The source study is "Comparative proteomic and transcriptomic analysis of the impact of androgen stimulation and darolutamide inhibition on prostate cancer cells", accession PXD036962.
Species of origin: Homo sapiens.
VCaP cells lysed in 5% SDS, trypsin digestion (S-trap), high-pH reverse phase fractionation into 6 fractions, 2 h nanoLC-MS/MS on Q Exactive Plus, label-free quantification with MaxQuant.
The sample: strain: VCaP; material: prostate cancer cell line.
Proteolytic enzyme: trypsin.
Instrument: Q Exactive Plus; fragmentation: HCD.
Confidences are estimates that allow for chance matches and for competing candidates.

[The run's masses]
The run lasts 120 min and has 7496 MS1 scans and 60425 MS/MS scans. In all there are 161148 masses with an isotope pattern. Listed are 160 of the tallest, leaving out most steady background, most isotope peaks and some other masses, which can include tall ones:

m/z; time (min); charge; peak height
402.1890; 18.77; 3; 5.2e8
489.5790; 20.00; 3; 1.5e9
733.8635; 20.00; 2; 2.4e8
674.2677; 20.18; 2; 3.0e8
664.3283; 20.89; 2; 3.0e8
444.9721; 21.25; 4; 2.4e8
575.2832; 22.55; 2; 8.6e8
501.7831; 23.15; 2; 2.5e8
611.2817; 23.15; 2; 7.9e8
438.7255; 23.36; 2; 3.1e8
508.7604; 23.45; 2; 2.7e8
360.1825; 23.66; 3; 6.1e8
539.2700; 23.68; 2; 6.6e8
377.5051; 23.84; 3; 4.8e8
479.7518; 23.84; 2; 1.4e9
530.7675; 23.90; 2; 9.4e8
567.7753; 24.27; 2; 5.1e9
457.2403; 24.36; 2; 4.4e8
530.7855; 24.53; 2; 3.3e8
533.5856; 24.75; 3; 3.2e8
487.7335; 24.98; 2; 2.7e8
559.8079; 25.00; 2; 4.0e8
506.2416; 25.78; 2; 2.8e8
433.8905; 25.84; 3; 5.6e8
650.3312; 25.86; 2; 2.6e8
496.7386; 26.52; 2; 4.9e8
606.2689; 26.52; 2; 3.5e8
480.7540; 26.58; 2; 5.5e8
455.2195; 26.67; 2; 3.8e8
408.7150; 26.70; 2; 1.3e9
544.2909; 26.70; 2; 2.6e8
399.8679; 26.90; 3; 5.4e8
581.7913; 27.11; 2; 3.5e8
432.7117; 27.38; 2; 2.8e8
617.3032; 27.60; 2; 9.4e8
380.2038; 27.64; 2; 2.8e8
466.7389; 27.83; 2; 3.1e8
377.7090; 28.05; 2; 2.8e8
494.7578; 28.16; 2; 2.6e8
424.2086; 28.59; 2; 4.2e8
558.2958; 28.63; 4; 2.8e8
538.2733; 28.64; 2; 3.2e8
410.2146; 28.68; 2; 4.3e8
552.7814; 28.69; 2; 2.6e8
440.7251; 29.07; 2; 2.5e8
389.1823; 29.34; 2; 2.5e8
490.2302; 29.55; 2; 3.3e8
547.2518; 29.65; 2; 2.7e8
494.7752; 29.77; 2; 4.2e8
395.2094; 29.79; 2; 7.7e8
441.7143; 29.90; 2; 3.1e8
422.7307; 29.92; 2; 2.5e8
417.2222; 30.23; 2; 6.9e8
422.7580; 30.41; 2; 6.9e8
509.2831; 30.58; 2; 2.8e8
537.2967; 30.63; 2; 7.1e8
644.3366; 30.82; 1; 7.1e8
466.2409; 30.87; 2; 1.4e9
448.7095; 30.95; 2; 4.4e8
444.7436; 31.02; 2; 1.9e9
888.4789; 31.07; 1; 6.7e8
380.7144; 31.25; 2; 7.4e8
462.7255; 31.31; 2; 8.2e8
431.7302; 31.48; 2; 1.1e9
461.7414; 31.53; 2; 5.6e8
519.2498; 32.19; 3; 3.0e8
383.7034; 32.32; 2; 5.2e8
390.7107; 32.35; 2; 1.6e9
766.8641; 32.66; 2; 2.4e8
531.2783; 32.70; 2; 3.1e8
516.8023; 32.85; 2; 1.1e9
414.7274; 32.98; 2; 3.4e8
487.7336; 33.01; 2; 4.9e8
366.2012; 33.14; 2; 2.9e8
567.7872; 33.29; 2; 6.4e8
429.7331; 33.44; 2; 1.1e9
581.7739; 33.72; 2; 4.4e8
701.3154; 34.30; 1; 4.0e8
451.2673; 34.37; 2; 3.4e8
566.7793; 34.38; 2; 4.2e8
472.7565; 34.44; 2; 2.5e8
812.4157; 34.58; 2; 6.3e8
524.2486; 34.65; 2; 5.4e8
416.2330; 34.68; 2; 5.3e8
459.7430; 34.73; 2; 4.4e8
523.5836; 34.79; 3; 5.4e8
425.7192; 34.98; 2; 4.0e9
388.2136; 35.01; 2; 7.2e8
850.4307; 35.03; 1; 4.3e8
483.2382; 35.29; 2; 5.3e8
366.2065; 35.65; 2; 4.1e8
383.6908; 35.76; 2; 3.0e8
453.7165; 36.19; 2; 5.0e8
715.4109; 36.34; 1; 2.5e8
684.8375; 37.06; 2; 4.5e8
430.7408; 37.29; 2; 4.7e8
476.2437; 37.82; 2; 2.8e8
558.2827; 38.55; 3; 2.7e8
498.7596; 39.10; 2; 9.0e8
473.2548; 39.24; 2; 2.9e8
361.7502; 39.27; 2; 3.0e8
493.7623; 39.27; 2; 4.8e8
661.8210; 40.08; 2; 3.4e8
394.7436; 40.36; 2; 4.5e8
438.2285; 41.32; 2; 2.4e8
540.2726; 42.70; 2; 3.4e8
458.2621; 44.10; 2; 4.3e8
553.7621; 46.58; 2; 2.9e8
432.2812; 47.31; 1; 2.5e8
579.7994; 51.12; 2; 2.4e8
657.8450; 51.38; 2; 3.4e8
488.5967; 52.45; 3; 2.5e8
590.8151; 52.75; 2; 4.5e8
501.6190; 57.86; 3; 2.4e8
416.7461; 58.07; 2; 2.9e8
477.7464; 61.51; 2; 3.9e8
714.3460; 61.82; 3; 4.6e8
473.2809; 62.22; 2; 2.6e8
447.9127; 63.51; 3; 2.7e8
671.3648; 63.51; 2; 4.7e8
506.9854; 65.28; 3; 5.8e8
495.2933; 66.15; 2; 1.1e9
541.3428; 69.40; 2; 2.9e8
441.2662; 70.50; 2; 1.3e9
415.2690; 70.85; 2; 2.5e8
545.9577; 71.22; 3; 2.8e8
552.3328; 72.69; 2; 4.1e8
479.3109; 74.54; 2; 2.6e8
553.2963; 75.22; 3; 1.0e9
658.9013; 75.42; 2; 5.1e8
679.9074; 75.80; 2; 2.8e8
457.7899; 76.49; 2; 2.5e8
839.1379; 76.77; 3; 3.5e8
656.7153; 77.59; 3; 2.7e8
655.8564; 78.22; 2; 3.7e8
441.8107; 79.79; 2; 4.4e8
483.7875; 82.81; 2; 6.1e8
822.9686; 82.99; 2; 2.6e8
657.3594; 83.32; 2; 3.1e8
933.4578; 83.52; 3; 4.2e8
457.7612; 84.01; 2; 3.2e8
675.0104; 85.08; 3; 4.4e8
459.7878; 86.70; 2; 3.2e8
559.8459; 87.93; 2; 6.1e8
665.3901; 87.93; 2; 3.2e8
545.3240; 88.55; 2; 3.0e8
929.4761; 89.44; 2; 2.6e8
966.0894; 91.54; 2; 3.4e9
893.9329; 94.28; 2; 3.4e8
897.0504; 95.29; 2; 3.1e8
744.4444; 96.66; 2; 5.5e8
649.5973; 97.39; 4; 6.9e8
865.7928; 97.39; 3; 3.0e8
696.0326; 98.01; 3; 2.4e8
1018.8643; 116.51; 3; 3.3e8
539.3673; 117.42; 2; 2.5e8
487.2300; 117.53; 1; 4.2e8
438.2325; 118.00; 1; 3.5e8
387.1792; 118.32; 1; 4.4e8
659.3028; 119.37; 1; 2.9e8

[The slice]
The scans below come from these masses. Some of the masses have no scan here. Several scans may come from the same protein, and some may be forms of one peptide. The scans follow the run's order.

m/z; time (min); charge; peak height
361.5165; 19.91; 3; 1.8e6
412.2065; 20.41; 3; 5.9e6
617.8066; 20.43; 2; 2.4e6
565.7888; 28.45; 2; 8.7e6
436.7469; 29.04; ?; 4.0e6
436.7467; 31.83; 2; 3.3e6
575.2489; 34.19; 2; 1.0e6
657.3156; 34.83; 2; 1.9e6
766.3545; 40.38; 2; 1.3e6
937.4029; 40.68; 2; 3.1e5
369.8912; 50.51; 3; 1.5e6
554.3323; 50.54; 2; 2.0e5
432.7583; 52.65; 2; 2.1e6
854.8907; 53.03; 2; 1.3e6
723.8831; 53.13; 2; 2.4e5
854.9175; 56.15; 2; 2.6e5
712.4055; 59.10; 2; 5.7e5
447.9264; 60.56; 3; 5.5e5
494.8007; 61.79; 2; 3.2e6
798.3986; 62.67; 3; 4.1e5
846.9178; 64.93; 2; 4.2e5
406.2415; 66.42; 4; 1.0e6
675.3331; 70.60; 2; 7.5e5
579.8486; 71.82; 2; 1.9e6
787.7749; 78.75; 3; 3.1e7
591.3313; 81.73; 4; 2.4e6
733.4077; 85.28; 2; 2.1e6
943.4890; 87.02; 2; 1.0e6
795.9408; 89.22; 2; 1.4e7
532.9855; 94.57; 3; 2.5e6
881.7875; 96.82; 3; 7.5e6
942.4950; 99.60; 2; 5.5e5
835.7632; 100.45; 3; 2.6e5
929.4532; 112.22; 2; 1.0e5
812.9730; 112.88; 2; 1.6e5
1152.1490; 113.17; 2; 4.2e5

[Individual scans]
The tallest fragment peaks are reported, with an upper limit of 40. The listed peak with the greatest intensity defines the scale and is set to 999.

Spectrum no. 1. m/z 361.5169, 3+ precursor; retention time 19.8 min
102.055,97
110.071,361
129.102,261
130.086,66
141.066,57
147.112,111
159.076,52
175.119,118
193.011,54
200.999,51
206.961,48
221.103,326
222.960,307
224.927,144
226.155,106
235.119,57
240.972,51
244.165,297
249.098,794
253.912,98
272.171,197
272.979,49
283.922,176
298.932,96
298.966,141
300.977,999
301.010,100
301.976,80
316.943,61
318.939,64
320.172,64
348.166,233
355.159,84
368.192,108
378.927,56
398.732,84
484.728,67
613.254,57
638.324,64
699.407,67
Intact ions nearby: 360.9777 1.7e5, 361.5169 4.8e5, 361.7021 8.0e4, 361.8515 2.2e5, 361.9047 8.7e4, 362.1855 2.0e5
Explained peaks: Imm-E at 102.06, Imm-H at 110.07, y1-H2O at 129.10, y1-NH3 at 130.09, y1 at 147.11, a2 at 221.10, y2-H2O at 226.16, y2 at 244.17, b2 at 249.10, a3 at 320.17, b3 at 348.17, int PEQ at 355.16, y6 2+ at 368.19, y5 at 638.32
ID: [-17.0265]-QHVPEQHPK
Chance of being right: 0.99
Protein: Protein unc-45 homolog A (UNC45A, Q9H3U1)

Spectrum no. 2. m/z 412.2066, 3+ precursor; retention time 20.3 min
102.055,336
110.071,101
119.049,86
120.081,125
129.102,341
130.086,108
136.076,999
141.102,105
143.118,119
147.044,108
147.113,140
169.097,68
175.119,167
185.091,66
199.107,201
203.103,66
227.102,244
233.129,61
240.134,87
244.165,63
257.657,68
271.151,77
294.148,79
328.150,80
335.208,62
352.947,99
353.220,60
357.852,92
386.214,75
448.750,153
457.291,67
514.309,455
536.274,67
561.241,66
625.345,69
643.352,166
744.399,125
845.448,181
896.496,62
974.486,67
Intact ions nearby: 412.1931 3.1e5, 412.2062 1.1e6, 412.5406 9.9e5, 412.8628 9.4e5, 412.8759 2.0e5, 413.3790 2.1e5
Explained peaks: Imm-E at 102.06, y1-H2O at 129.10, y1-NH3 at 130.09, Imm-Y at 136.08, y1 at 147.11, int TT-H2O at 185.09, int PE-CO at 199.11, int TT at 203.10, int PE at 227.10, a2 at 233.13, y2 at 244.17, y5 2+ at 257.66, int GGR at 271.15, int PET at 328.15, y10 3+ at 357.85, y4 at 457.29, y5 at 514.31, y10 2+ at 536.27, y6-H2O at 625.35, y6 at 643.35, y7 at 744.40, y8 at 845.45, y9 at 974.49
ID: YPETTEGGRPK
Chance of being right: 0.99
Protein: DNA-directed RNA polymerase II subunit RPB1 (POLR2A, P24928)

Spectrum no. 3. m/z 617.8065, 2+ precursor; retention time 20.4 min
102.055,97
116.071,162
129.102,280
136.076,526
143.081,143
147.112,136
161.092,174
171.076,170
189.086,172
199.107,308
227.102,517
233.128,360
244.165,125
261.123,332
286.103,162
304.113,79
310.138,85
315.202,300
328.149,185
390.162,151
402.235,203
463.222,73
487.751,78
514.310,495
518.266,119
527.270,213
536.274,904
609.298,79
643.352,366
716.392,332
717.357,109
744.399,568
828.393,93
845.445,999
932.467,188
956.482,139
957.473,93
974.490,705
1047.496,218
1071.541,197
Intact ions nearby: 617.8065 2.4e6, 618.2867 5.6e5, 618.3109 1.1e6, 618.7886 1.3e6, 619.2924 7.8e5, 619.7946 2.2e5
Same neutral mass as scan 2, at another charge and at about the same time. Recurring here: that scan's y1, y2, y5, y6, y7, y8, y9 and y10 2+.
Explained peaks: Imm-E at 102.06, y1-H2O at 129.10, Imm-Y at 136.08, y1 at 147.11, int PE-CO at 199.11, int PE at 227.10, a2 at 233.13, y2 at 244.17, b2 at 261.12, int PET-H2O at 310.14, int PET at 328.15, b3 at 390.16, y9 2+ at 487.75, y5 at 514.31, y10-H2O 2+ at 527.27, y10 2+ at 536.27, parent-NH3 2+ at 609.30, y6 at 643.35, y7 at 744.40, y8 at 845.45, y9-H2O at 956.48, y9 at 974.49, y10 at 1071.54
ID: YPETTEGGRPK
Chance of being right: 0.99
Protein: DNA-directed RNA polymerase II subunit RPB1 (POLR2A, P24928)
Probable second peptide in the scan: STDSEVSQSPAK (2+, m/z 618.29): b2 at 189.09, b3 at 304.11, y3 at 315.20, y4 at 402.24, y7 at 716.39, y9 at 932.47, y10 at 1047.50

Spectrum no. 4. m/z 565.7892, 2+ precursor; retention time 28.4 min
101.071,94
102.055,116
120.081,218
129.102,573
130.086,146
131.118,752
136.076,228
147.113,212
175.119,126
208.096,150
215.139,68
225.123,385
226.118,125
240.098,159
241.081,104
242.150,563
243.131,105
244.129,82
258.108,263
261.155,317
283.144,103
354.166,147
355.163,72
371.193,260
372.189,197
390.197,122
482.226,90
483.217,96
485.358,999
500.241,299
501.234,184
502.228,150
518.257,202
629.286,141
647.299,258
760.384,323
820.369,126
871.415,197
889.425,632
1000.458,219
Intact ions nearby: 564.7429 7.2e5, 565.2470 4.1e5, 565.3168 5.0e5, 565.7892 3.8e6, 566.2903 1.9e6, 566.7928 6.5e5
Explained peaks: Imm-Q at 101.07, Imm-E at 102.06, y1-H2O at 129.10, y1-NH3 at 130.09, y1 at 147.11, b2-NH3 at 225.12, int QE-H2O at 240.10, b2 at 242.15, y2-NH3 at 244.13, int QE at 258.11, y2 at 261.16, b3-NH3 at 354.17, b3 at 371.19, y3-H2O at 372.19, y3 at 390.20, y4-H2O at 500.24, y4-NH3 at 501.23, y4 at 518.26, y5-H2O at 629.29, y5 at 647.30, y6 at 760.38, y7-H2O at 871.42, y7 at 889.43, y8-NH3 at 1000.46
ID: LQELEQENK
Chance of being right: 0.99
Protein: A-kinase anchor protein 9 (AKAP9, Q99996)

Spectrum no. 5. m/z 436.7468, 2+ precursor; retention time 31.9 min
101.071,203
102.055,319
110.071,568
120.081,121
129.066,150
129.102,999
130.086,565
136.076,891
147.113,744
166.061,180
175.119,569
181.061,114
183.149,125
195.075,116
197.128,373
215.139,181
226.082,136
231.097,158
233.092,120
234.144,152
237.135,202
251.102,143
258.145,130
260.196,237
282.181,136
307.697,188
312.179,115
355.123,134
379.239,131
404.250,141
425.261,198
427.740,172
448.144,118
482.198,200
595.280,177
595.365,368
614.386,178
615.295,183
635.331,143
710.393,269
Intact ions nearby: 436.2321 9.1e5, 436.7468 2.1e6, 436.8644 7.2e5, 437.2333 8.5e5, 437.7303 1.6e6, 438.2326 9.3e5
Explained peaks: a1 at 101.07, Imm-E at 102.06, y1-H2O at 129.10, y1-NH3 at 130.09, y1 at 147.11, b2-NH3 at 226.08, y2 at 260.20, b3-NH3 at 355.12, parent-H2O 2+ at 427.74, b4-H2O at 482.20, b5-H2O at 595.28
ID: QNEQLLK
Chance of being right: 0.75
Other candidates: QNEQLIK (confidence 0.15)
These differ only by I and L, which have the same mass.
Protein: Isoform 3 of 1-phosphatidylinositol 4,5-bisphosphate phosphodiesterase beta-4 (PLCB4, Q15147-4) (or a close relative)

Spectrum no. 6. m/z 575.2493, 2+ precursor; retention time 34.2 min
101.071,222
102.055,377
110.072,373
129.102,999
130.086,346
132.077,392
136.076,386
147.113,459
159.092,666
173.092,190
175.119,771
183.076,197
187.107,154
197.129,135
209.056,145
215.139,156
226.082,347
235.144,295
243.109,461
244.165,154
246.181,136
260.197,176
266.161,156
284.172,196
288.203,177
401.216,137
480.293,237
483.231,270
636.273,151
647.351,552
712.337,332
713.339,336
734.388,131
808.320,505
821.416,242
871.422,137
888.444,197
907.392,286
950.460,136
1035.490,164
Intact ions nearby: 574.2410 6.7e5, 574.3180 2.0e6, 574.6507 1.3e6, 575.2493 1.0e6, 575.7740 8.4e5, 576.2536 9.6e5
Explained peaks: Imm-Q at 101.07, Imm-E at 102.06, Imm-W at 159.09, y1 at 175.12, b2-NH3 at 226.08, b2 at 243.11, y4 at 636.27, y6 at 808.32, y7 at 907.39
ID: NQVGDENW[+31.9898]R
Chance of being right: 0.85
Protein: Transportin-1 (TNPO1, Q92973)

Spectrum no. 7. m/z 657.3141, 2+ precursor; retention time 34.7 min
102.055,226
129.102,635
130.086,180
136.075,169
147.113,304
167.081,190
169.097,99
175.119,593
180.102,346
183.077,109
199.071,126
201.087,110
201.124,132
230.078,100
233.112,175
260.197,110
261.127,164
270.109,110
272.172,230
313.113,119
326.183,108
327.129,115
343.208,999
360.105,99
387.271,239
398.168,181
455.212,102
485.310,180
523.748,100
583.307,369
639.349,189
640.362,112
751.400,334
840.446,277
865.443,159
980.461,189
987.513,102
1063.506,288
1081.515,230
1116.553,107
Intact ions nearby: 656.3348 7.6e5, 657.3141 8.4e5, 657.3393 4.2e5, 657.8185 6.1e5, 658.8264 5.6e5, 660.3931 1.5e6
Explained peaks: Imm-E at 102.06, y2 at 233.11, int DPAN at 398.17, int PIED at 455.21, b5 at 583.31, b7 at 751.40, b8 at 865.44, b9 at 980.46, b10-H2O at 1063.51, b10 at 1081.52
ID: KPIEDPANDTVD
Chance of being right: 0.90
Protein: Catenin delta-1 (CTNND1, O60716)

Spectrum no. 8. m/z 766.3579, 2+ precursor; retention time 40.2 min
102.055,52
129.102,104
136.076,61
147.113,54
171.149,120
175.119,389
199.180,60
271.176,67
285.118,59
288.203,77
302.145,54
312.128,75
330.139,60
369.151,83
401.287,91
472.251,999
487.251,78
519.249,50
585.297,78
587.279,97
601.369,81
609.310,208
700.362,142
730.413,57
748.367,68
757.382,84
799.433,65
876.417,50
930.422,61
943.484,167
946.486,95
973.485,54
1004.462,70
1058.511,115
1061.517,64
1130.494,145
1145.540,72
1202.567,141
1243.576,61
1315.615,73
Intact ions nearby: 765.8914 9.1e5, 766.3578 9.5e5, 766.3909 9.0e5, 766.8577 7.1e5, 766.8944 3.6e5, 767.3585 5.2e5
Explained peaks: nothing assigned
ID: none found
Part of the spectrum fits: VVDRDSEEAEIIR (2+, m/z 765.89): y1 at 175.12, y2 at 288.20, y3 at 401.29, b5 at 585.30, y5 at 601.37, y6 at 730.41, b8 at 930.42, y8 at 946.49, y9 at 1061.52, b10 at 1130.49, b11 at 1243.58

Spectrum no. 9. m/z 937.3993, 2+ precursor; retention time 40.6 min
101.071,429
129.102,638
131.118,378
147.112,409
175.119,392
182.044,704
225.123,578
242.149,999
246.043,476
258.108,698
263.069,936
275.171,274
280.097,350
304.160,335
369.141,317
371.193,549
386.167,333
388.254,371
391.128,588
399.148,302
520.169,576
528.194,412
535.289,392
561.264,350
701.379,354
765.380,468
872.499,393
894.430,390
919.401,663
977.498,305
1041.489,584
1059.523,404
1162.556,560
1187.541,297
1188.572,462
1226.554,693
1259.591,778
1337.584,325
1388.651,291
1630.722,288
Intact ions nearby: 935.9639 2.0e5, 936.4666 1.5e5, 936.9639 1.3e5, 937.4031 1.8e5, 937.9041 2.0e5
Explained peaks: Imm-Q at 101.07, y1-H2O at 129.10, y1 at 147.11, b2 at 263.07, y2 at 275.17, int QEQ at 386.17, y3 at 388.25, b3 at 391.13, b4 at 520.17, y4 at 535.29, y6-CH4SO at 701.38, y6 at 765.38, y7 at 894.43, y8-CH4SO at 977.50, y8 at 1041.49
ID: DM[+15.9949]QEQGQFETEM[+15.9949]LQK
Chance of being right: 0.99
Protein: A-kinase anchor protein 9 (AKAP9, Q99996)

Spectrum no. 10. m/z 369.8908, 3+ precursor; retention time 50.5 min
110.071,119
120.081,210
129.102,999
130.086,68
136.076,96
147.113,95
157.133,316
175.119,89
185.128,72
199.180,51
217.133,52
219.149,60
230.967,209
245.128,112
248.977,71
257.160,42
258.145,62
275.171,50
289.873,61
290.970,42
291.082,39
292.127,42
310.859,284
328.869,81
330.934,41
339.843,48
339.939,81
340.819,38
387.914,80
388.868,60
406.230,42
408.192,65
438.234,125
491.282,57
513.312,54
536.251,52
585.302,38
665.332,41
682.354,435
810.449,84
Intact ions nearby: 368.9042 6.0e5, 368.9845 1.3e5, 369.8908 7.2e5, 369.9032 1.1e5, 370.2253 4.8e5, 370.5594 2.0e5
Explained peaks: Imm-F at 120.08, y1-H2O at 129.10, y1-NH3 at 130.09, Imm-Y at 136.08, y1 at 147.11, a2 at 157.13, b2 at 185.13, y2-H2O at 257.16, y2-NH3 at 258.15, y2 at 275.17, int PFY at 408.19, y3 at 438.23, int PFYQ at 536.25, y4 at 585.30, y5-NH3 at 665.33, y5 at 682.35, y6 at 810.45
ID: LAIKPFYQK
Chance of being right: 0.99
Protein: PHD and RING finger domain-containing protein 1 (PHRF1, Q9P1Y6)

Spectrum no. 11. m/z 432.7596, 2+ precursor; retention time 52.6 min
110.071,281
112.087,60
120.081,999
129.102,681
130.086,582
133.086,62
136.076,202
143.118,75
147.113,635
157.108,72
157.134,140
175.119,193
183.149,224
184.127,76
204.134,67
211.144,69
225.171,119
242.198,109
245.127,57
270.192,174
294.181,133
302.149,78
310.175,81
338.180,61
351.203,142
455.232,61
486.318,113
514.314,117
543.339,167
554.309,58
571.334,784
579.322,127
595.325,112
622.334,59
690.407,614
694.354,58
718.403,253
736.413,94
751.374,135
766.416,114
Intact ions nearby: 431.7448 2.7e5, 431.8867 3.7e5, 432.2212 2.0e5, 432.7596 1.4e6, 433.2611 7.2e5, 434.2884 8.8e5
Explained peaks: Imm-R-NH3 at 112.09, Imm-F at 120.08, y1-H2O at 129.10, y1-NH3 at 130.09, y1 at 147.11, int IP-CO at 183.15, int IP at 211.14, a2 at 242.20, int PF at 245.13, b2 at 270.19, y2 at 294.18, int PFG at 302.15, y3 at 351.20, a4 at 486.32, b4 at 514.31, a5 at 543.34, b5-NH3 at 554.31, b5 at 571.33, y5 at 595.33, a6 at 690.41, b6 at 718.40
ID: RIPFGFK
Chance of being right: 0.99
Protein: DNA-directed RNA polymerase II subunit RPB1 (POLR2A, P24928)

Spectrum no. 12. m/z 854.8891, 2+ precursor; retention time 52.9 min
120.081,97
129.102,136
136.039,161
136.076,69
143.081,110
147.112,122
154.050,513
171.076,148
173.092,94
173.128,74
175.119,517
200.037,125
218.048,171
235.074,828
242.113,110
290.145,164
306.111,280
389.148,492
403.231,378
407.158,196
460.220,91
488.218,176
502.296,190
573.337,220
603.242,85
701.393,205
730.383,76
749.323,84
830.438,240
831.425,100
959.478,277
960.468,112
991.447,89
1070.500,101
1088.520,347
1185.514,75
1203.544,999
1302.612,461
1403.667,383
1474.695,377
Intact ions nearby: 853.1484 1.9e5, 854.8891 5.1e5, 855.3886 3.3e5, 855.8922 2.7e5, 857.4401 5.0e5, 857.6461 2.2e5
Explained peaks: b2-CH4SO at 171.08, int AT at 173.09, y1 at 175.12, b2 at 235.07, b3-CH4SO at 242.11, y2 at 290.15, b3 at 306.11, b4-H2O at 389.15, y3 at 403.23, b4 at 407.16, b5-H2O at 488.22, y4 at 502.30, y5 at 573.34, b6-H2O at 603.24, y6 at 701.39, y7 at 830.44, y8 at 959.48, y9-H2O at 1070.50, y9 at 1088.52, y10 at 1203.54, y11 at 1302.61, y12 at 1403.67, y13 at 1474.70
ID: SM[+15.9949]ATVDEEEQAVLDR
Chance of being right: 0.99
Protein: NudC domain-containing protein 3 (NUDCD3, Q8IVD9)

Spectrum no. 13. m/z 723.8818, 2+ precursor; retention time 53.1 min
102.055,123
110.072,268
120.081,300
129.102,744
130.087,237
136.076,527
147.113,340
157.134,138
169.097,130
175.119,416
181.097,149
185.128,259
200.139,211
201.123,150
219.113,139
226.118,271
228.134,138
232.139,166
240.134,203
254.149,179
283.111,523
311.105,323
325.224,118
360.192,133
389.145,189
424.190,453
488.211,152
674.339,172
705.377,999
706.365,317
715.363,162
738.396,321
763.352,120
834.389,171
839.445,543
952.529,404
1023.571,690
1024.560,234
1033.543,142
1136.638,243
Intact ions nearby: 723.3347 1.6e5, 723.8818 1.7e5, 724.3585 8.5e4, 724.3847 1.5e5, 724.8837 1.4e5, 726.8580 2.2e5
Explained peaks: Imm-H at 110.07, Imm-Y at 136.08, int IA-CO at 157.13, y1 at 175.12, int IA at 185.13, y2 at 232.14, a2 at 283.11, b2 at 311.11, b3-CH4SO at 360.19, b3 at 424.19, parent-NH3 2+ at 715.36, y7 at 738.40, y8 at 839.45, y9 at 952.53, y10 at 1023.57, y11 at 1136.64
ID: M[+15.9949]YIALTGLQHAGR
Chance of being right: 0.99
Protein: Complex I assembly factor ACAD9, mitochondrial (ACAD9, Q9H845)

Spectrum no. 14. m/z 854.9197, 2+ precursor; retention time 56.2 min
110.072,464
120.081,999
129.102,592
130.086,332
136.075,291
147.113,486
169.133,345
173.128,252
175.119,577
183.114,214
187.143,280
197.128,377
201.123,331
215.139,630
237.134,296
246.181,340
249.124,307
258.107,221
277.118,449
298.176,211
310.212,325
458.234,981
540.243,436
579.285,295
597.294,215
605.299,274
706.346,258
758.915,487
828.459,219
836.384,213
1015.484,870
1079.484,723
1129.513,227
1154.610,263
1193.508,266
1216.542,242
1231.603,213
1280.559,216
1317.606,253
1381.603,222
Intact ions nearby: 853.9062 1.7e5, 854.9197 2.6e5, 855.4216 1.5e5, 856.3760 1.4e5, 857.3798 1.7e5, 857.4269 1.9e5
Explained peaks: Imm-F at 120.08, y1 at 175.12, a2 at 187.14, b2-H2O at 197.13, b2 at 215.14, int TF at 249.12, b3-H2O at 310.21, y4 at 458.23, y9 2+ at 540.24, y5 at 605.30, y6 at 706.35, y9-CH4SO at 1015.48, y9 at 1079.48, y10 at 1193.51, y11 at 1280.56, y12-CH4SO at 1317.61, y12 at 1381.60
ID: LTITSNPEM[+15.9949]TFPGER
Chance of being right: 0.99
Protein: Protein unc-45 homolog A (UNC45A, Q9H3U1)

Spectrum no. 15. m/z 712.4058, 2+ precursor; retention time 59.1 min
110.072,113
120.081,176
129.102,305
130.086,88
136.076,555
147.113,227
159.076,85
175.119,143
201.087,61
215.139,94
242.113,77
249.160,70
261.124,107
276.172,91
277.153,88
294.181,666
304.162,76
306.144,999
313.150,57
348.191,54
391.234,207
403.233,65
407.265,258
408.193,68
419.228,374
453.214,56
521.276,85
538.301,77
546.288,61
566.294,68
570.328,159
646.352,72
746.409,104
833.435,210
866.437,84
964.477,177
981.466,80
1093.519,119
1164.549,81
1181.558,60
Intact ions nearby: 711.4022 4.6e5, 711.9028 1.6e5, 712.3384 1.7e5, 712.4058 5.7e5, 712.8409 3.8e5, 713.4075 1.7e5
Explained peaks: nothing assigned
ID: unassigned
Part of the spectrum fits: TGTAEMSSILEER (2+, m/z 712.34): b2 at 159.08, y1 at 175.12, y2 at 304.16, y4 at 546.29, y6 at 746.41, y7 at 833.44, y8 at 964.48, y9 at 1093.52, y10 at 1164.55

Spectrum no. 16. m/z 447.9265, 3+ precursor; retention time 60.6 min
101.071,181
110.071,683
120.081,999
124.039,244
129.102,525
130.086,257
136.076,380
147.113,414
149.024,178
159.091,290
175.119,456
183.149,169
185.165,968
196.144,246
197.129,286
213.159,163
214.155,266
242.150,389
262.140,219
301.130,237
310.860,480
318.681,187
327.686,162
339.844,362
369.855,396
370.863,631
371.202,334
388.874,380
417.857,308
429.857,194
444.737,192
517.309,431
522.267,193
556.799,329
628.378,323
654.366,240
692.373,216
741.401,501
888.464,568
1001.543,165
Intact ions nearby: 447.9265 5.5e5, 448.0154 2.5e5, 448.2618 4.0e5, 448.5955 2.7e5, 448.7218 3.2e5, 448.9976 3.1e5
Explained peaks: Imm-Q at 101.07, Imm-H at 110.07, Imm-F at 120.08, y1 at 175.12, a2 at 185.17, b2 at 213.16, int LQ-CO at 214.16, int LQ at 242.15, y5-H2O 2+ at 318.68, y5 2+ at 327.69, y6 2+ at 371.20, y7 2+ at 444.74, y4 at 517.31, y9-NH3 2+ at 556.80, y5 at 654.37, y6 at 741.40, y7 at 888.46, y8 at 1001.54
ID: VLQLFSHTQLR
Chance of being right: 0.99
Protein: Spindlin interactor and repressor of chromatin-binding protein (SPINDOC, Q9BUA3)

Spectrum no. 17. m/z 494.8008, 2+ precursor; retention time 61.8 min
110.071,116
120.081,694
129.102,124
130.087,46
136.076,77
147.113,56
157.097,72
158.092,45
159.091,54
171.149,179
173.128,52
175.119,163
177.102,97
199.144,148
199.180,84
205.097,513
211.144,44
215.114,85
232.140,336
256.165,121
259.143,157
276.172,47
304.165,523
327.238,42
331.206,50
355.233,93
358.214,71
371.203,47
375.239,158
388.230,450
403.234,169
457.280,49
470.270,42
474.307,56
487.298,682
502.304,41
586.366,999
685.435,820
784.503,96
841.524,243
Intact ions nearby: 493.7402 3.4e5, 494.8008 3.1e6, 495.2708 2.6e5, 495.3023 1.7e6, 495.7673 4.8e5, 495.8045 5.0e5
Explained peaks: Imm-F at 120.08, int GV-CO at 129.10, int GV at 157.10, y1-NH3 at 158.09, int VV-CO at 171.15, y1 at 175.12, a2 at 177.10, int VV at 199.14, b2 at 205.10, y2-NH3 at 215.11, y2 at 232.14, int GVV at 256.17, a3 at 276.17, b3 at 304.17, y3 at 331.21, int GVVV at 355.23, y4-NH3 at 371.20, a4 at 375.24, y4 at 388.23, b4 at 403.23, y5-NH3 at 470.27, a5 at 474.31, y5 at 487.30, b5 at 502.30, y6 at 586.37, y7 at 685.44, y8 at 784.50, y9 at 841.52
ID: FGVVVVGVGR
Chance of being right: 0.99
Protein: Biliverdin reductase A (BLVRA, P53004)

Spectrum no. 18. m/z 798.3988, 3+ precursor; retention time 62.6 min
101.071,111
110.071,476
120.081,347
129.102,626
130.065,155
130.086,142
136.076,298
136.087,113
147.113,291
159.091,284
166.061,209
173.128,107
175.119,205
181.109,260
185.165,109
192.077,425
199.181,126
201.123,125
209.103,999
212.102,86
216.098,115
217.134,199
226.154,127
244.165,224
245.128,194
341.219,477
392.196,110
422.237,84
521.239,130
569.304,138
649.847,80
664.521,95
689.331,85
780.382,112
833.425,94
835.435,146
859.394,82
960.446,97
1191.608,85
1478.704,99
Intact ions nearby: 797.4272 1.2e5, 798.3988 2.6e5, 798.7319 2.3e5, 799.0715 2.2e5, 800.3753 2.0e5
Explained peaks: Imm-Q at 101.07, Imm-H at 110.07, Imm-F at 120.08, y1-H2O at 129.10, y1-NH3 at 130.09, y1 at 147.11, Imm-W at 159.09, int VT-CO at 173.13, a2 at 181.11, int VT at 201.12, b2 at 209.10, int PF-CO at 217.13, y2-H2O at 226.15, y2 at 244.17, int PF at 245.13, y3 at 341.22, int PFF at 392.20, int PFFE at 521.24, y7 at 835.44, y10 at 1191.61
ID: AHPFFESVTWENLHQQTPPK
Chance of being right: 0.90
Protein: 3-phosphoinositide-dependent protein kinase 1 (PDPK1, O15530) (or a close relative)

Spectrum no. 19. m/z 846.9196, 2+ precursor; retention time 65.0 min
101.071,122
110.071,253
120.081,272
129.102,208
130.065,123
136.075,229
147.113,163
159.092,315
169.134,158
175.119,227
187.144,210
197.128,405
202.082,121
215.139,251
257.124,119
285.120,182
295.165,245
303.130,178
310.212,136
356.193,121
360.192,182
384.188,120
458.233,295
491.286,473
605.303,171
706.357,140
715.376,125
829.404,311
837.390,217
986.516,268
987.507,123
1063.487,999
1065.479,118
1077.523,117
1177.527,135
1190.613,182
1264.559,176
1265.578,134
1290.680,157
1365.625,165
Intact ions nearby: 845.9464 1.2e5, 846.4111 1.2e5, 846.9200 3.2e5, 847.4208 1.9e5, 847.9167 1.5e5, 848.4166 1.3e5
Against scan 14, the neutral mass is about 16.00 Da lighter. The peaks in common include scan 14's b2, y1, y4, y5 and y6. Shifted by that mass: that scan's y9 to 1063.49, y10 to 1177.53, y11 to 1264.56.
Explained peaks: Imm-F at 120.08, y1 at 175.12, a2 at 187.14, b2-H2O at 197.13, int SN at 202.08, b2 at 215.14, int TSN-H2O at 285.12, int TSN at 303.13, b3-H2O at 310.21, y4 at 458.23, y5 at 605.30, y6 at 706.36, y7 at 837.39, y9 at 1063.49, y10 at 1177.53, y11 at 1264.56
ID: LTITSNPEMTFPGER
Chance of being right: 0.99
Protein: Protein unc-45 homolog A (UNC45A, Q9H3U1)

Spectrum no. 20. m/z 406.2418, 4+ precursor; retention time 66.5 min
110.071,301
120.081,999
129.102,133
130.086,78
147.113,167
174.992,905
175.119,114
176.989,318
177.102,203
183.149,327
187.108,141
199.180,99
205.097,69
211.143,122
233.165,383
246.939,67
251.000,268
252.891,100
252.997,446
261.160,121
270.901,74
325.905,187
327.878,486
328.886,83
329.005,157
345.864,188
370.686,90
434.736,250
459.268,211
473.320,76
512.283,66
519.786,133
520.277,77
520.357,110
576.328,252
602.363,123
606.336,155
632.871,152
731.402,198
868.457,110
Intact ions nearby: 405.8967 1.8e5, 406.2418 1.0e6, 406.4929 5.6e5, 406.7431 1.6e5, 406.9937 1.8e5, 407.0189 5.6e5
Explained peaks: Imm-H at 110.07, Imm-F at 120.08, y1-H2O at 129.10, y1-NH3 at 130.09, y1 at 147.11, a2 at 233.17, b2 at 261.16, y7 2+ at 434.74, y4 at 473.32, y9 2+ at 519.79, y10 2+ at 576.33, y5 at 602.36, y11 2+ at 632.87, y6 at 731.40, y7 at 868.46
ID: IFPLLGLHEEGLRK
Chance of being right: 0.99
Protein: Conserved oligomeric Golgi complex subunit 4 (COG4, Q9H9E3)

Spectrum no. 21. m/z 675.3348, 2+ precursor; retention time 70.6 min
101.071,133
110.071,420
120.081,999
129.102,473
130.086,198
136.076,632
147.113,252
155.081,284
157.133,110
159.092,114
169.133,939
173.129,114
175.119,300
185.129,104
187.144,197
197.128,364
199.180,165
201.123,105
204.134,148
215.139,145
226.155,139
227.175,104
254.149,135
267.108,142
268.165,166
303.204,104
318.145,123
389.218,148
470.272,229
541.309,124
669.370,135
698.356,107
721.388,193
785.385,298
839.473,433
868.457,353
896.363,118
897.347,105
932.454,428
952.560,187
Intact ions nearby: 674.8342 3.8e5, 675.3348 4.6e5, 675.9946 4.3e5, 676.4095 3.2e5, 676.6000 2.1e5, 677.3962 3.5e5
Explained peaks: nothing assigned
ID: unknown
Part of the spectrum fits: LATLLGLQAPPTR (2+, m/z 675.91): y1 at 175.12, b2 at 185.13, y4 at 470.27, y5 at 541.31, y6 at 669.37, y8 at 839.47, y9 at 952.56

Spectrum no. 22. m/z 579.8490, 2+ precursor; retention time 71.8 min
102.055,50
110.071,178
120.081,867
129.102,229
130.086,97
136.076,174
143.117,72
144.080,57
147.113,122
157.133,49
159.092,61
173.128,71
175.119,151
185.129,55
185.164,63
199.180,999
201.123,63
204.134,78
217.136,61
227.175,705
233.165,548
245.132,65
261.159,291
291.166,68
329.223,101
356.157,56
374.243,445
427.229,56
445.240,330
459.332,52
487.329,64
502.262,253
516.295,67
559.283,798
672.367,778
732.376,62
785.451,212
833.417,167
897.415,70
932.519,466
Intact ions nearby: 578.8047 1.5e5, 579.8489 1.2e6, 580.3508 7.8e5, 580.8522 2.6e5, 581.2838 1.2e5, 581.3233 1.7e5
Explained peaks: Imm-F at 120.08, y1-H2O at 129.10, y1-NH3 at 130.09, y1 at 147.11, a2 at 199.18, y2 at 204.13, b2 at 227.18, int IF-CO at 233.17, int IF at 261.16, y3 at 291.17, b3 at 374.24, y5-H2O at 427.23, y5 at 445.24, a4 at 459.33, b4 at 487.33, y6 at 502.26, y7 at 559.28, y8 at 672.37, y9 at 785.45, y10 at 932.52
ID: IIFIIGGPGSGK
Chance of being right: 0.99
Protein: Adenylate kinase isoenzyme 5 (AK5, Q9Y6K8)

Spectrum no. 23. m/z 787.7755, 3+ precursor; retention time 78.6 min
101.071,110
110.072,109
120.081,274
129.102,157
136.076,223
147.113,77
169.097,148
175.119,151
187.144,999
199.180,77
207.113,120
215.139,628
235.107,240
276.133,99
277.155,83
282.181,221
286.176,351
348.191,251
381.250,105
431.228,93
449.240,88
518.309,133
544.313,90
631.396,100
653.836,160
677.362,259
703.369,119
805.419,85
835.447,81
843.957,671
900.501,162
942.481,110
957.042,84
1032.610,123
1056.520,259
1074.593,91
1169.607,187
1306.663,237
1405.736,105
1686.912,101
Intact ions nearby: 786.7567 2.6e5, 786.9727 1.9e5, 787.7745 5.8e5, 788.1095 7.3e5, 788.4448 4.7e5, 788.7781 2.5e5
Explained peaks: Imm-Q at 101.07, Imm-H at 110.07, Imm-Y at 136.08, int PA at 169.10, y1 at 175.12, a2 at 187.14, int AY-CO at 207.11, b2 at 215.14, int AY at 235.11, int YL at 277.16, int LPA at 282.18, b3 at 286.18, int LAY at 348.19, int PAIV at 381.25, b4-H2O at 431.23, b4 at 449.24, int PAIVH at 518.31, b5-H2O at 544.31, int PAIVHI at 631.40, y10 2+ at 653.84, y5 at 677.36, y11 2+ at 703.37, y6 at 805.42, y14-NH3 2+ at 835.45, y14 2+ at 843.96, y15 2+ at 900.50, y7 at 942.48, y16 2+ at 957.04, y8 at 1056.52, y9 at 1169.61, y10 at 1306.66, y11 at 1405.74, y14 at 1686.91
ID: TLAYLLPAIVHINHQPYLER
Chance of being right: 0.99
Protein: Probable ATP-dependent RNA helicase DDX17 (DDX17, Q92841)

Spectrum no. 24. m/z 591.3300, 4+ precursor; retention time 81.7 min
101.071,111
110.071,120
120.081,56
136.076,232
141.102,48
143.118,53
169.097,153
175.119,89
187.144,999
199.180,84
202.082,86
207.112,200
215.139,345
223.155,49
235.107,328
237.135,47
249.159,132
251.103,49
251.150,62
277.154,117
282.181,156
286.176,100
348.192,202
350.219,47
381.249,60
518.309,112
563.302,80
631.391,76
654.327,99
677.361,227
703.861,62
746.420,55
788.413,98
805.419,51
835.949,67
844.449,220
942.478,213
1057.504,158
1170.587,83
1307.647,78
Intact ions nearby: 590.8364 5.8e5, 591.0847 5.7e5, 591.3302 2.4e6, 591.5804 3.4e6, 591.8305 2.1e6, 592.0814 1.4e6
Against scan 23, the neutral mass is about 0.99 Da heavier. Shared peaks include that scan's b2, b3, y1, y5, y6 and y7. Moved by the same mass, divided by the ion's charge: that scan's y8 to 1057.50, y9 to 1170.59, y10 to 1307.65, y10 2+ to 654.33, y11 2+ to 703.86.
Explained peaks: Imm-Q at 101.07, Imm-H at 110.07, Imm-Y at 136.08, int PA-CO at 141.10, int PA at 169.10, y1 at 175.12, a2 at 187.14, int AY-CO at 207.11, b2 at 215.14, int HI-CO at 223.16, int AY at 235.11, int VH at 237.14, int YL-CO at 249.16, int HI at 251.15, int YL at 277.15, int LPA at 282.18, b3 at 286.18, int LAY at 348.19, int IVH at 350.22, int PAIV at 381.25, int PAIVH at 518.31, y14 3+ at 563.30, int PAIVHI at 631.39, y10 2+ at 654.33, y5 at 677.36, y11 2+ at 703.86, y6 at 805.42, y14 2+ at 844.45, y7 at 942.48, y8 at 1057.50, y9 at 1170.59, y10 at 1307.65
ID: TLAYLLPAIVHIN[+0.9840]HQPYLER
Chance of being right: 0.99
Protein: Probable ATP-dependent RNA helicase DDX17 (DDX17, Q92841)

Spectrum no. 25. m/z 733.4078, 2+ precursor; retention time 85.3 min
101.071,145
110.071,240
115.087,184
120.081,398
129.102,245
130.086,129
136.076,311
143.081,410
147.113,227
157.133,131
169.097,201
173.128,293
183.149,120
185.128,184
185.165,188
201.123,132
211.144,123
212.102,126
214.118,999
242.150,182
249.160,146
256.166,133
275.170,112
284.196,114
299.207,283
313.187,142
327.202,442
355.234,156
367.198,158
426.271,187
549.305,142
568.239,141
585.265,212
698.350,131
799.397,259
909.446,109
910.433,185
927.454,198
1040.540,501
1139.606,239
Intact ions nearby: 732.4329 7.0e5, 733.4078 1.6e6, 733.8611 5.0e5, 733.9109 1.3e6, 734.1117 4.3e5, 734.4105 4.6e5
Explained peaks: Imm-Q at 101.07, a2 at 115.09, y1-H2O at 129.10, y1-NH3 at 130.09, Imm-Y at 136.08, b2 at 143.08, y1 at 147.11, int AL-CO at 157.13, int AL at 185.13, b3 at 214.12, int LQ at 242.15, int AAL at 256.17, int ALV at 284.20, a4 at 299.21, b4 at 327.20, int AALV at 355.23, y3 at 367.20, b5 at 426.27, y4-NH3 at 568.24, y4 at 585.27, y5 at 698.35, y6 at 799.40, y7-H2O at 909.45, y7-NH3 at 910.43, y7 at 927.45, y8 at 1040.54, y9 at 1139.61
ID: AAALVLQTIW[+31.9898]GYK
Chance of being right: 0.90
Protein: Catenin delta-1 (CTNND1, O60716)

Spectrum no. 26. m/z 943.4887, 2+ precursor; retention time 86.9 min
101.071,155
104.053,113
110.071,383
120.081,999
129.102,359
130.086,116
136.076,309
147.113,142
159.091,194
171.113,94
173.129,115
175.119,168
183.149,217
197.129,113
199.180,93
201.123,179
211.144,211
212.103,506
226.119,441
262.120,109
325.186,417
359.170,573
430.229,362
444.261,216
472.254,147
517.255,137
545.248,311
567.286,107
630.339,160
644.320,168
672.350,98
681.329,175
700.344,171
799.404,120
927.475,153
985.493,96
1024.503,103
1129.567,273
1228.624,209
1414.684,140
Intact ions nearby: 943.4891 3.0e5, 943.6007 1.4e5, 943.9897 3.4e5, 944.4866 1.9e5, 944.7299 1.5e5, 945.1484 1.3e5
Explained peaks: Imm-Q at 101.07, Imm-H at 110.07, Imm-F at 120.08, Imm-W at 159.09, int VT-CO at 173.13, a2 at 183.15, int VT at 201.12, b2 at 211.14, int PN at 212.10, int PQ at 226.12, int NF at 262.12, b3 at 325.19, int PNF at 359.17, y4 at 430.23, a4 at 444.26, b4 at 472.25, int PNFW at 545.25, y5 at 567.29, int PNFWV at 644.32, y6 at 681.33, y8 at 927.48, y10 at 1129.57, y11 at 1228.62
ID: IPNFWVTTFVNHPQVS
Chance of being right: 0.99
Protein: Protein SET (SET, Q01105)

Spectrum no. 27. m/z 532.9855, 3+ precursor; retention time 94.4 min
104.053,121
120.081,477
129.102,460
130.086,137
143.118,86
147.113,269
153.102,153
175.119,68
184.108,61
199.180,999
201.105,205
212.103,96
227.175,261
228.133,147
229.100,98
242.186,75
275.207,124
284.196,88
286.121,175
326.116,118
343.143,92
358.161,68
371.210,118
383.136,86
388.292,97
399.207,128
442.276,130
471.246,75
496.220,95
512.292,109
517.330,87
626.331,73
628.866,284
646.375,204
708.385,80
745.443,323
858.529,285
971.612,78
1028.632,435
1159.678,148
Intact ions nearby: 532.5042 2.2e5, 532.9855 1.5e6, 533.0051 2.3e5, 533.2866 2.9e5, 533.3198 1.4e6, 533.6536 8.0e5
Explained peaks: Imm-M at 104.05, y1-H2O at 129.10, y1-NH3 at 130.09, y1 at 147.11, int NP-CO at 184.11, a2 at 199.18, int PM-CO at 201.11, int NP at 212.10, b2 at 227.18, int IN at 228.13, int PM at 229.10, int LK at 242.19, y2 at 275.21, int GLL at 284.20, int PMG at 286.12, int NPM at 343.14, int VEE at 358.16, y3 at 388.29, int PMGL at 399.21, int LVEE at 471.25, int PMGLL at 512.29, y4 at 517.33, b6 at 626.33, y11 2+ at 628.87, y5 at 646.38, y6 at 745.44, y7 at 858.53, y8 at 971.61, y9 at 1028.63, y10 at 1159.68
ID: IINPMGLLVEELKK
Chance of being right: 0.99
Protein: Large ribosomal subunit protein mL44 (MRPL44, Q9H9J2)

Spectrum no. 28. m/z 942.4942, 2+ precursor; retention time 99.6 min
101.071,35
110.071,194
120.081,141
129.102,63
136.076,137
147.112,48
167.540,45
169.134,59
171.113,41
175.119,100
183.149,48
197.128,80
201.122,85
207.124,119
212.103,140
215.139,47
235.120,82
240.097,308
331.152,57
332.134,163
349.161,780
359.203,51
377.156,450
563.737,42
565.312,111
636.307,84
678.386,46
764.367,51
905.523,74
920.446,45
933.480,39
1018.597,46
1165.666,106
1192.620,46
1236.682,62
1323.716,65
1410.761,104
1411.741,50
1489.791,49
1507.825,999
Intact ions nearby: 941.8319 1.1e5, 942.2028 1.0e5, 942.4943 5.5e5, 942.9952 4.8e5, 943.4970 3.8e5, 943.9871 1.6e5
Explained peaks: Imm-H at 110.07, Imm-F at 120.08, int IG at 171.11, y1 at 175.12, int PH-CO at 207.12, a2 at 212.10, int PH at 235.12, b2 at 240.10, a3 at 349.16, b3 at 377.16, y5 at 565.31, y6 at 678.39, y8 at 905.52, parent-H2O 2+ at 933.48, y9 at 1018.60, y10 at 1165.67, y12 at 1323.72, y13 at 1410.76, y14-H2O at 1489.79, y14 at 1507.83
ID: [+27.9949]-NPHPSSAFLNLIGFVSR
Chance of being right: 0.80
Protein: Biliverdin reductase A (BLVRA, P53004), if the peptide is right

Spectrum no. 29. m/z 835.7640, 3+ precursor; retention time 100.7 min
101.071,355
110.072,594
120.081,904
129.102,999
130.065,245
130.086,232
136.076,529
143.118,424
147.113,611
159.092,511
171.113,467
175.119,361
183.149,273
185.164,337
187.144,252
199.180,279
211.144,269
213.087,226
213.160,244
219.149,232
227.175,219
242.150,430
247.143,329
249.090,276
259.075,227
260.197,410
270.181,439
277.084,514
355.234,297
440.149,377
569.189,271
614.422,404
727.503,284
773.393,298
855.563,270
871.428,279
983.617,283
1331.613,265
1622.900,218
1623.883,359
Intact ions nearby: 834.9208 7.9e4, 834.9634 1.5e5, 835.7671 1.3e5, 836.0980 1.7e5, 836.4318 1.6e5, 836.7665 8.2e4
Explained peaks: Imm-Q at 101.07, y1-H2O at 129.10, y1-NH3 at 130.09, Imm-Y at 136.08, y1 at 147.11, Imm-W at 159.09, y3 2+ at 187.14, b2-CH4SO at 213.09, a2 at 249.09, b2-H2O at 259.08, y2 at 260.20, b2 at 277.08, int QIL at 355.23, b3 at 440.15, b4 at 569.19, y5 at 614.42, y6 at 727.50, y7 at 855.56, y8 at 983.62, y14 at 1622.90
ID: M[+15.9949]EYEWKPDEQGLQQILQLLK
Chance of being right: 0.99
Protein: Transportin-1 (TNPO1, Q92973)

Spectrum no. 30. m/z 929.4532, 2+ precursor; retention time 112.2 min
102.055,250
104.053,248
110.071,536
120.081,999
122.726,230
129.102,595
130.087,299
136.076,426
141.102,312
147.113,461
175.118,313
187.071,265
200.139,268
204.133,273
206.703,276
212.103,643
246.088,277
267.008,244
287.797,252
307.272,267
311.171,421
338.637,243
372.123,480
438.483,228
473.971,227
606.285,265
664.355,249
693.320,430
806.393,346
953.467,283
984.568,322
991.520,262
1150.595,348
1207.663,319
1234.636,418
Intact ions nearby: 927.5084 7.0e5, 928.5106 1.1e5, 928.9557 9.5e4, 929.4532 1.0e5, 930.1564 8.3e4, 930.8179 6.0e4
Explained peaks: Imm-E at 102.06, Imm-M at 104.05, Imm-F at 120.08, y1-H2O at 129.10, y1-NH3 at 130.09, y1 at 147.11, b2 at 187.07, y2 at 204.13, y5 at 606.29, y6 at 693.32, y7 at 806.39, y8 at 953.47
ID: GEVMNLLM[+15.9949]FLSTWDGK selected as M+1
Chance of being right: 0.55
Other candidates: GEVM[+15.9949]NLLMFLSTWDGK selected as M+1 (confidence 0.30)
These differ only in where the modification sits.
Protein: DNA-directed RNA polymerase II subunit RPB1 (POLR2A, P24928)

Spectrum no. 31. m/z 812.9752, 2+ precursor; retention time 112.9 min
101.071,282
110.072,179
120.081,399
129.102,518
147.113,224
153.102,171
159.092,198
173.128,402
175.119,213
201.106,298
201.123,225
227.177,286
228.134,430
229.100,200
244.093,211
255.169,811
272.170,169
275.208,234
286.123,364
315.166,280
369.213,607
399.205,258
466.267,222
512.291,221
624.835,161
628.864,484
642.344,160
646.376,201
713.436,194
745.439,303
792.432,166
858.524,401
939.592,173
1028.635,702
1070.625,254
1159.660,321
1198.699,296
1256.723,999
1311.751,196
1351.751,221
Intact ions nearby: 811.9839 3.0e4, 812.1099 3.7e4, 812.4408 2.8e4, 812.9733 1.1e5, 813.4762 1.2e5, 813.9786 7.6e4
Compared with scan 27, the neutral mass is about 28.00 Da heavier. The peaks in common include that scan's y1, y2, y5, y6, y7, y9, y10 and y11 2+. Shifted by that mass: scan 27's b2 to 255.17.
Explained peaks: y1-H2O at 129.10, y1 at 147.11, int PM-CO at 201.11, a2 at 227.18, int IN at 228.13, int PM at 229.10, b2 at 255.17, y2 at 275.21, int PMG at 286.12, b3 at 369.21, int PMGL at 399.21, b4 at 466.27, int PMGLL at 512.29, y11 2+ at 628.86, y5 at 646.38, y6 at 745.44, y7 at 858.52, y9 at 1028.64, y10 at 1159.66, y11 at 1256.72
ID: [+27.9949]-IINPMGLLVEELKK
Chance of being right: 0.85
Protein: Large ribosomal subunit protein mL44 (MRPL44, Q9H9J2)

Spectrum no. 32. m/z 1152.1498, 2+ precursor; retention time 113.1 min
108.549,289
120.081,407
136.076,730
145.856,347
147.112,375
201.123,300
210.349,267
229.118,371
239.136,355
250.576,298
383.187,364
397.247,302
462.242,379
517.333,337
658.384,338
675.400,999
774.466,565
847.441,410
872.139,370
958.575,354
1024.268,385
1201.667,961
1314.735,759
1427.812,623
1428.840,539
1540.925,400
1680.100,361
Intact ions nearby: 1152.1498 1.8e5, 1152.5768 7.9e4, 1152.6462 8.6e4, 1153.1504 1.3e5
Explained peaks: Imm-Y at 136.08, y1 at 147.11, a2 at 201.12, b2 at 229.12, y6-NH3 at 658.38, y6 at 675.40, y7 at 774.47, y9 at 958.58, y11 at 1201.67, y14 at 1540.93
ID: EVGYSGLGLLLNEALVNTSLIK
Chance of being right: 0.90
Protein: Neurobeachin-like protein 1 (NBEAL1, Q6ZS30)

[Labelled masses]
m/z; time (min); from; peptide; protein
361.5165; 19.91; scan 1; [-17.0265]-QHVPEQHPK; UNC45A
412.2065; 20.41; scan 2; YPETTEGGRPK; POLR2A
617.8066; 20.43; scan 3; YPETTEGGRPK; POLR2A
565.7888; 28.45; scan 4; LQELEQENK; AKAP9
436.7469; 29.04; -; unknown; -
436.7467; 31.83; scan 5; QNEQLLK (I or L uncertain); PLCB4 (or a close relative)
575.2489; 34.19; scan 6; NQVGDENW[+31.9898]R; TNPO1
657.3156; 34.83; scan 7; KPIEDPANDTVD; CTNND1
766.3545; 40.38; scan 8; unknown; -
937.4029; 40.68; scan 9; DM[+15.9949]QEQGQFETEM[+15.9949]LQK; AKAP9
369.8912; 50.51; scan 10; LAIKPFYQK; PHRF1
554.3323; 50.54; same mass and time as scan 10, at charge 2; LAIKPFYQK; PHRF1
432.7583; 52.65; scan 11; RIPFGFK; POLR2A
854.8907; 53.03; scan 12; SM[+15.9949]ATVDEEEQAVLDR; NUDCD3
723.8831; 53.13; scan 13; M[+15.9949]YIALTGLQHAGR; ACAD9
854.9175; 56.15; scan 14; LTITSNPEM[+15.9949]TFPGER; UNC45A
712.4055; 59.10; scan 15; unknown; -
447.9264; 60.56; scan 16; VLQLFSHTQLR; SPINDOC
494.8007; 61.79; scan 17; FGVVVVGVGR; BLVRA
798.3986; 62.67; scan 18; AHPFFESVTWENLHQQTPPK; PDPK1 (or a close relative)
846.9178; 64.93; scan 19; LTITSNPEMTFPGER; UNC45A
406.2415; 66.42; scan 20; IFPLLGLHEEGLRK; COG4
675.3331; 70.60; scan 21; unknown; -
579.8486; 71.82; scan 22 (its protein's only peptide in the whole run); IIFIIGGPGSGK; AK5 (rests on one peptide)
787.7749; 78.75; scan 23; TLAYLLPAIVHINHQPYLER; DDX17
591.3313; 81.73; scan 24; TLAYLLPAIVHIN[+0.9840]HQPYLER; DDX17
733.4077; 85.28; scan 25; AAALVLQTIW[+31.9898]GYK; CTNND1
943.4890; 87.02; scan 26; IPNFWVTTFVNHPQVS; SET
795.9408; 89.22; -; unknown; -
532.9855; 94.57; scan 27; IINPMGLLVEELKK; MRPL44
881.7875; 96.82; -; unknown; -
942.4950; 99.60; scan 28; [+27.9949]-NPHPSSAFLNLIGFVSR (uncertain); BLVRA, if the peptide is right
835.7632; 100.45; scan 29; M[+15.9949]EYEWKPDEQGLQQILQLLK; TNPO1
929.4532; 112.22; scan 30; GEVMNLLM[+15.9949]FLSTWDGK selected as M+1 (site uncertain); POLR2A
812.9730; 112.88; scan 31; [+27.9949]-IINPMGLLVEELKK; MRPL44
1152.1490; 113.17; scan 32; EVGYSGLGLLLNEALVNTSLIK; NBEAL1

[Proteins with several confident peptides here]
- Scans 1, 14 and 19: 2 peptides of Protein unc-45 homolog A (UNC45A, Q9H3U1). These scans cover residues 618-626 and 715-729 of its 944 residues.
- Scans 2, 3, 11 and 30: 3 peptides of DNA-directed RNA polymerase II subunit RPB1 (POLR2A, P24928). These scans cover residues 43-53, 558-573 and 797-803 of its 1970 residues.
- Scans 4 and 9: 2 peptides of A-kinase anchor protein 9 (AKAP9, Q99996). These scans cover residues 2244-2252 and 2524-2538 of its 3907 residues.
- Scans 6 and 29: 2 peptides of Transportin-1 (TNPO1, Q92973). These scans cover residues 9-28 and 870-878 of its 898 residues.
- Scans 7 and 25: 2 peptides of Catenin delta-1 (CTNND1, O60716). These scans cover residues 634-645 and 821-833 of its 968 residues.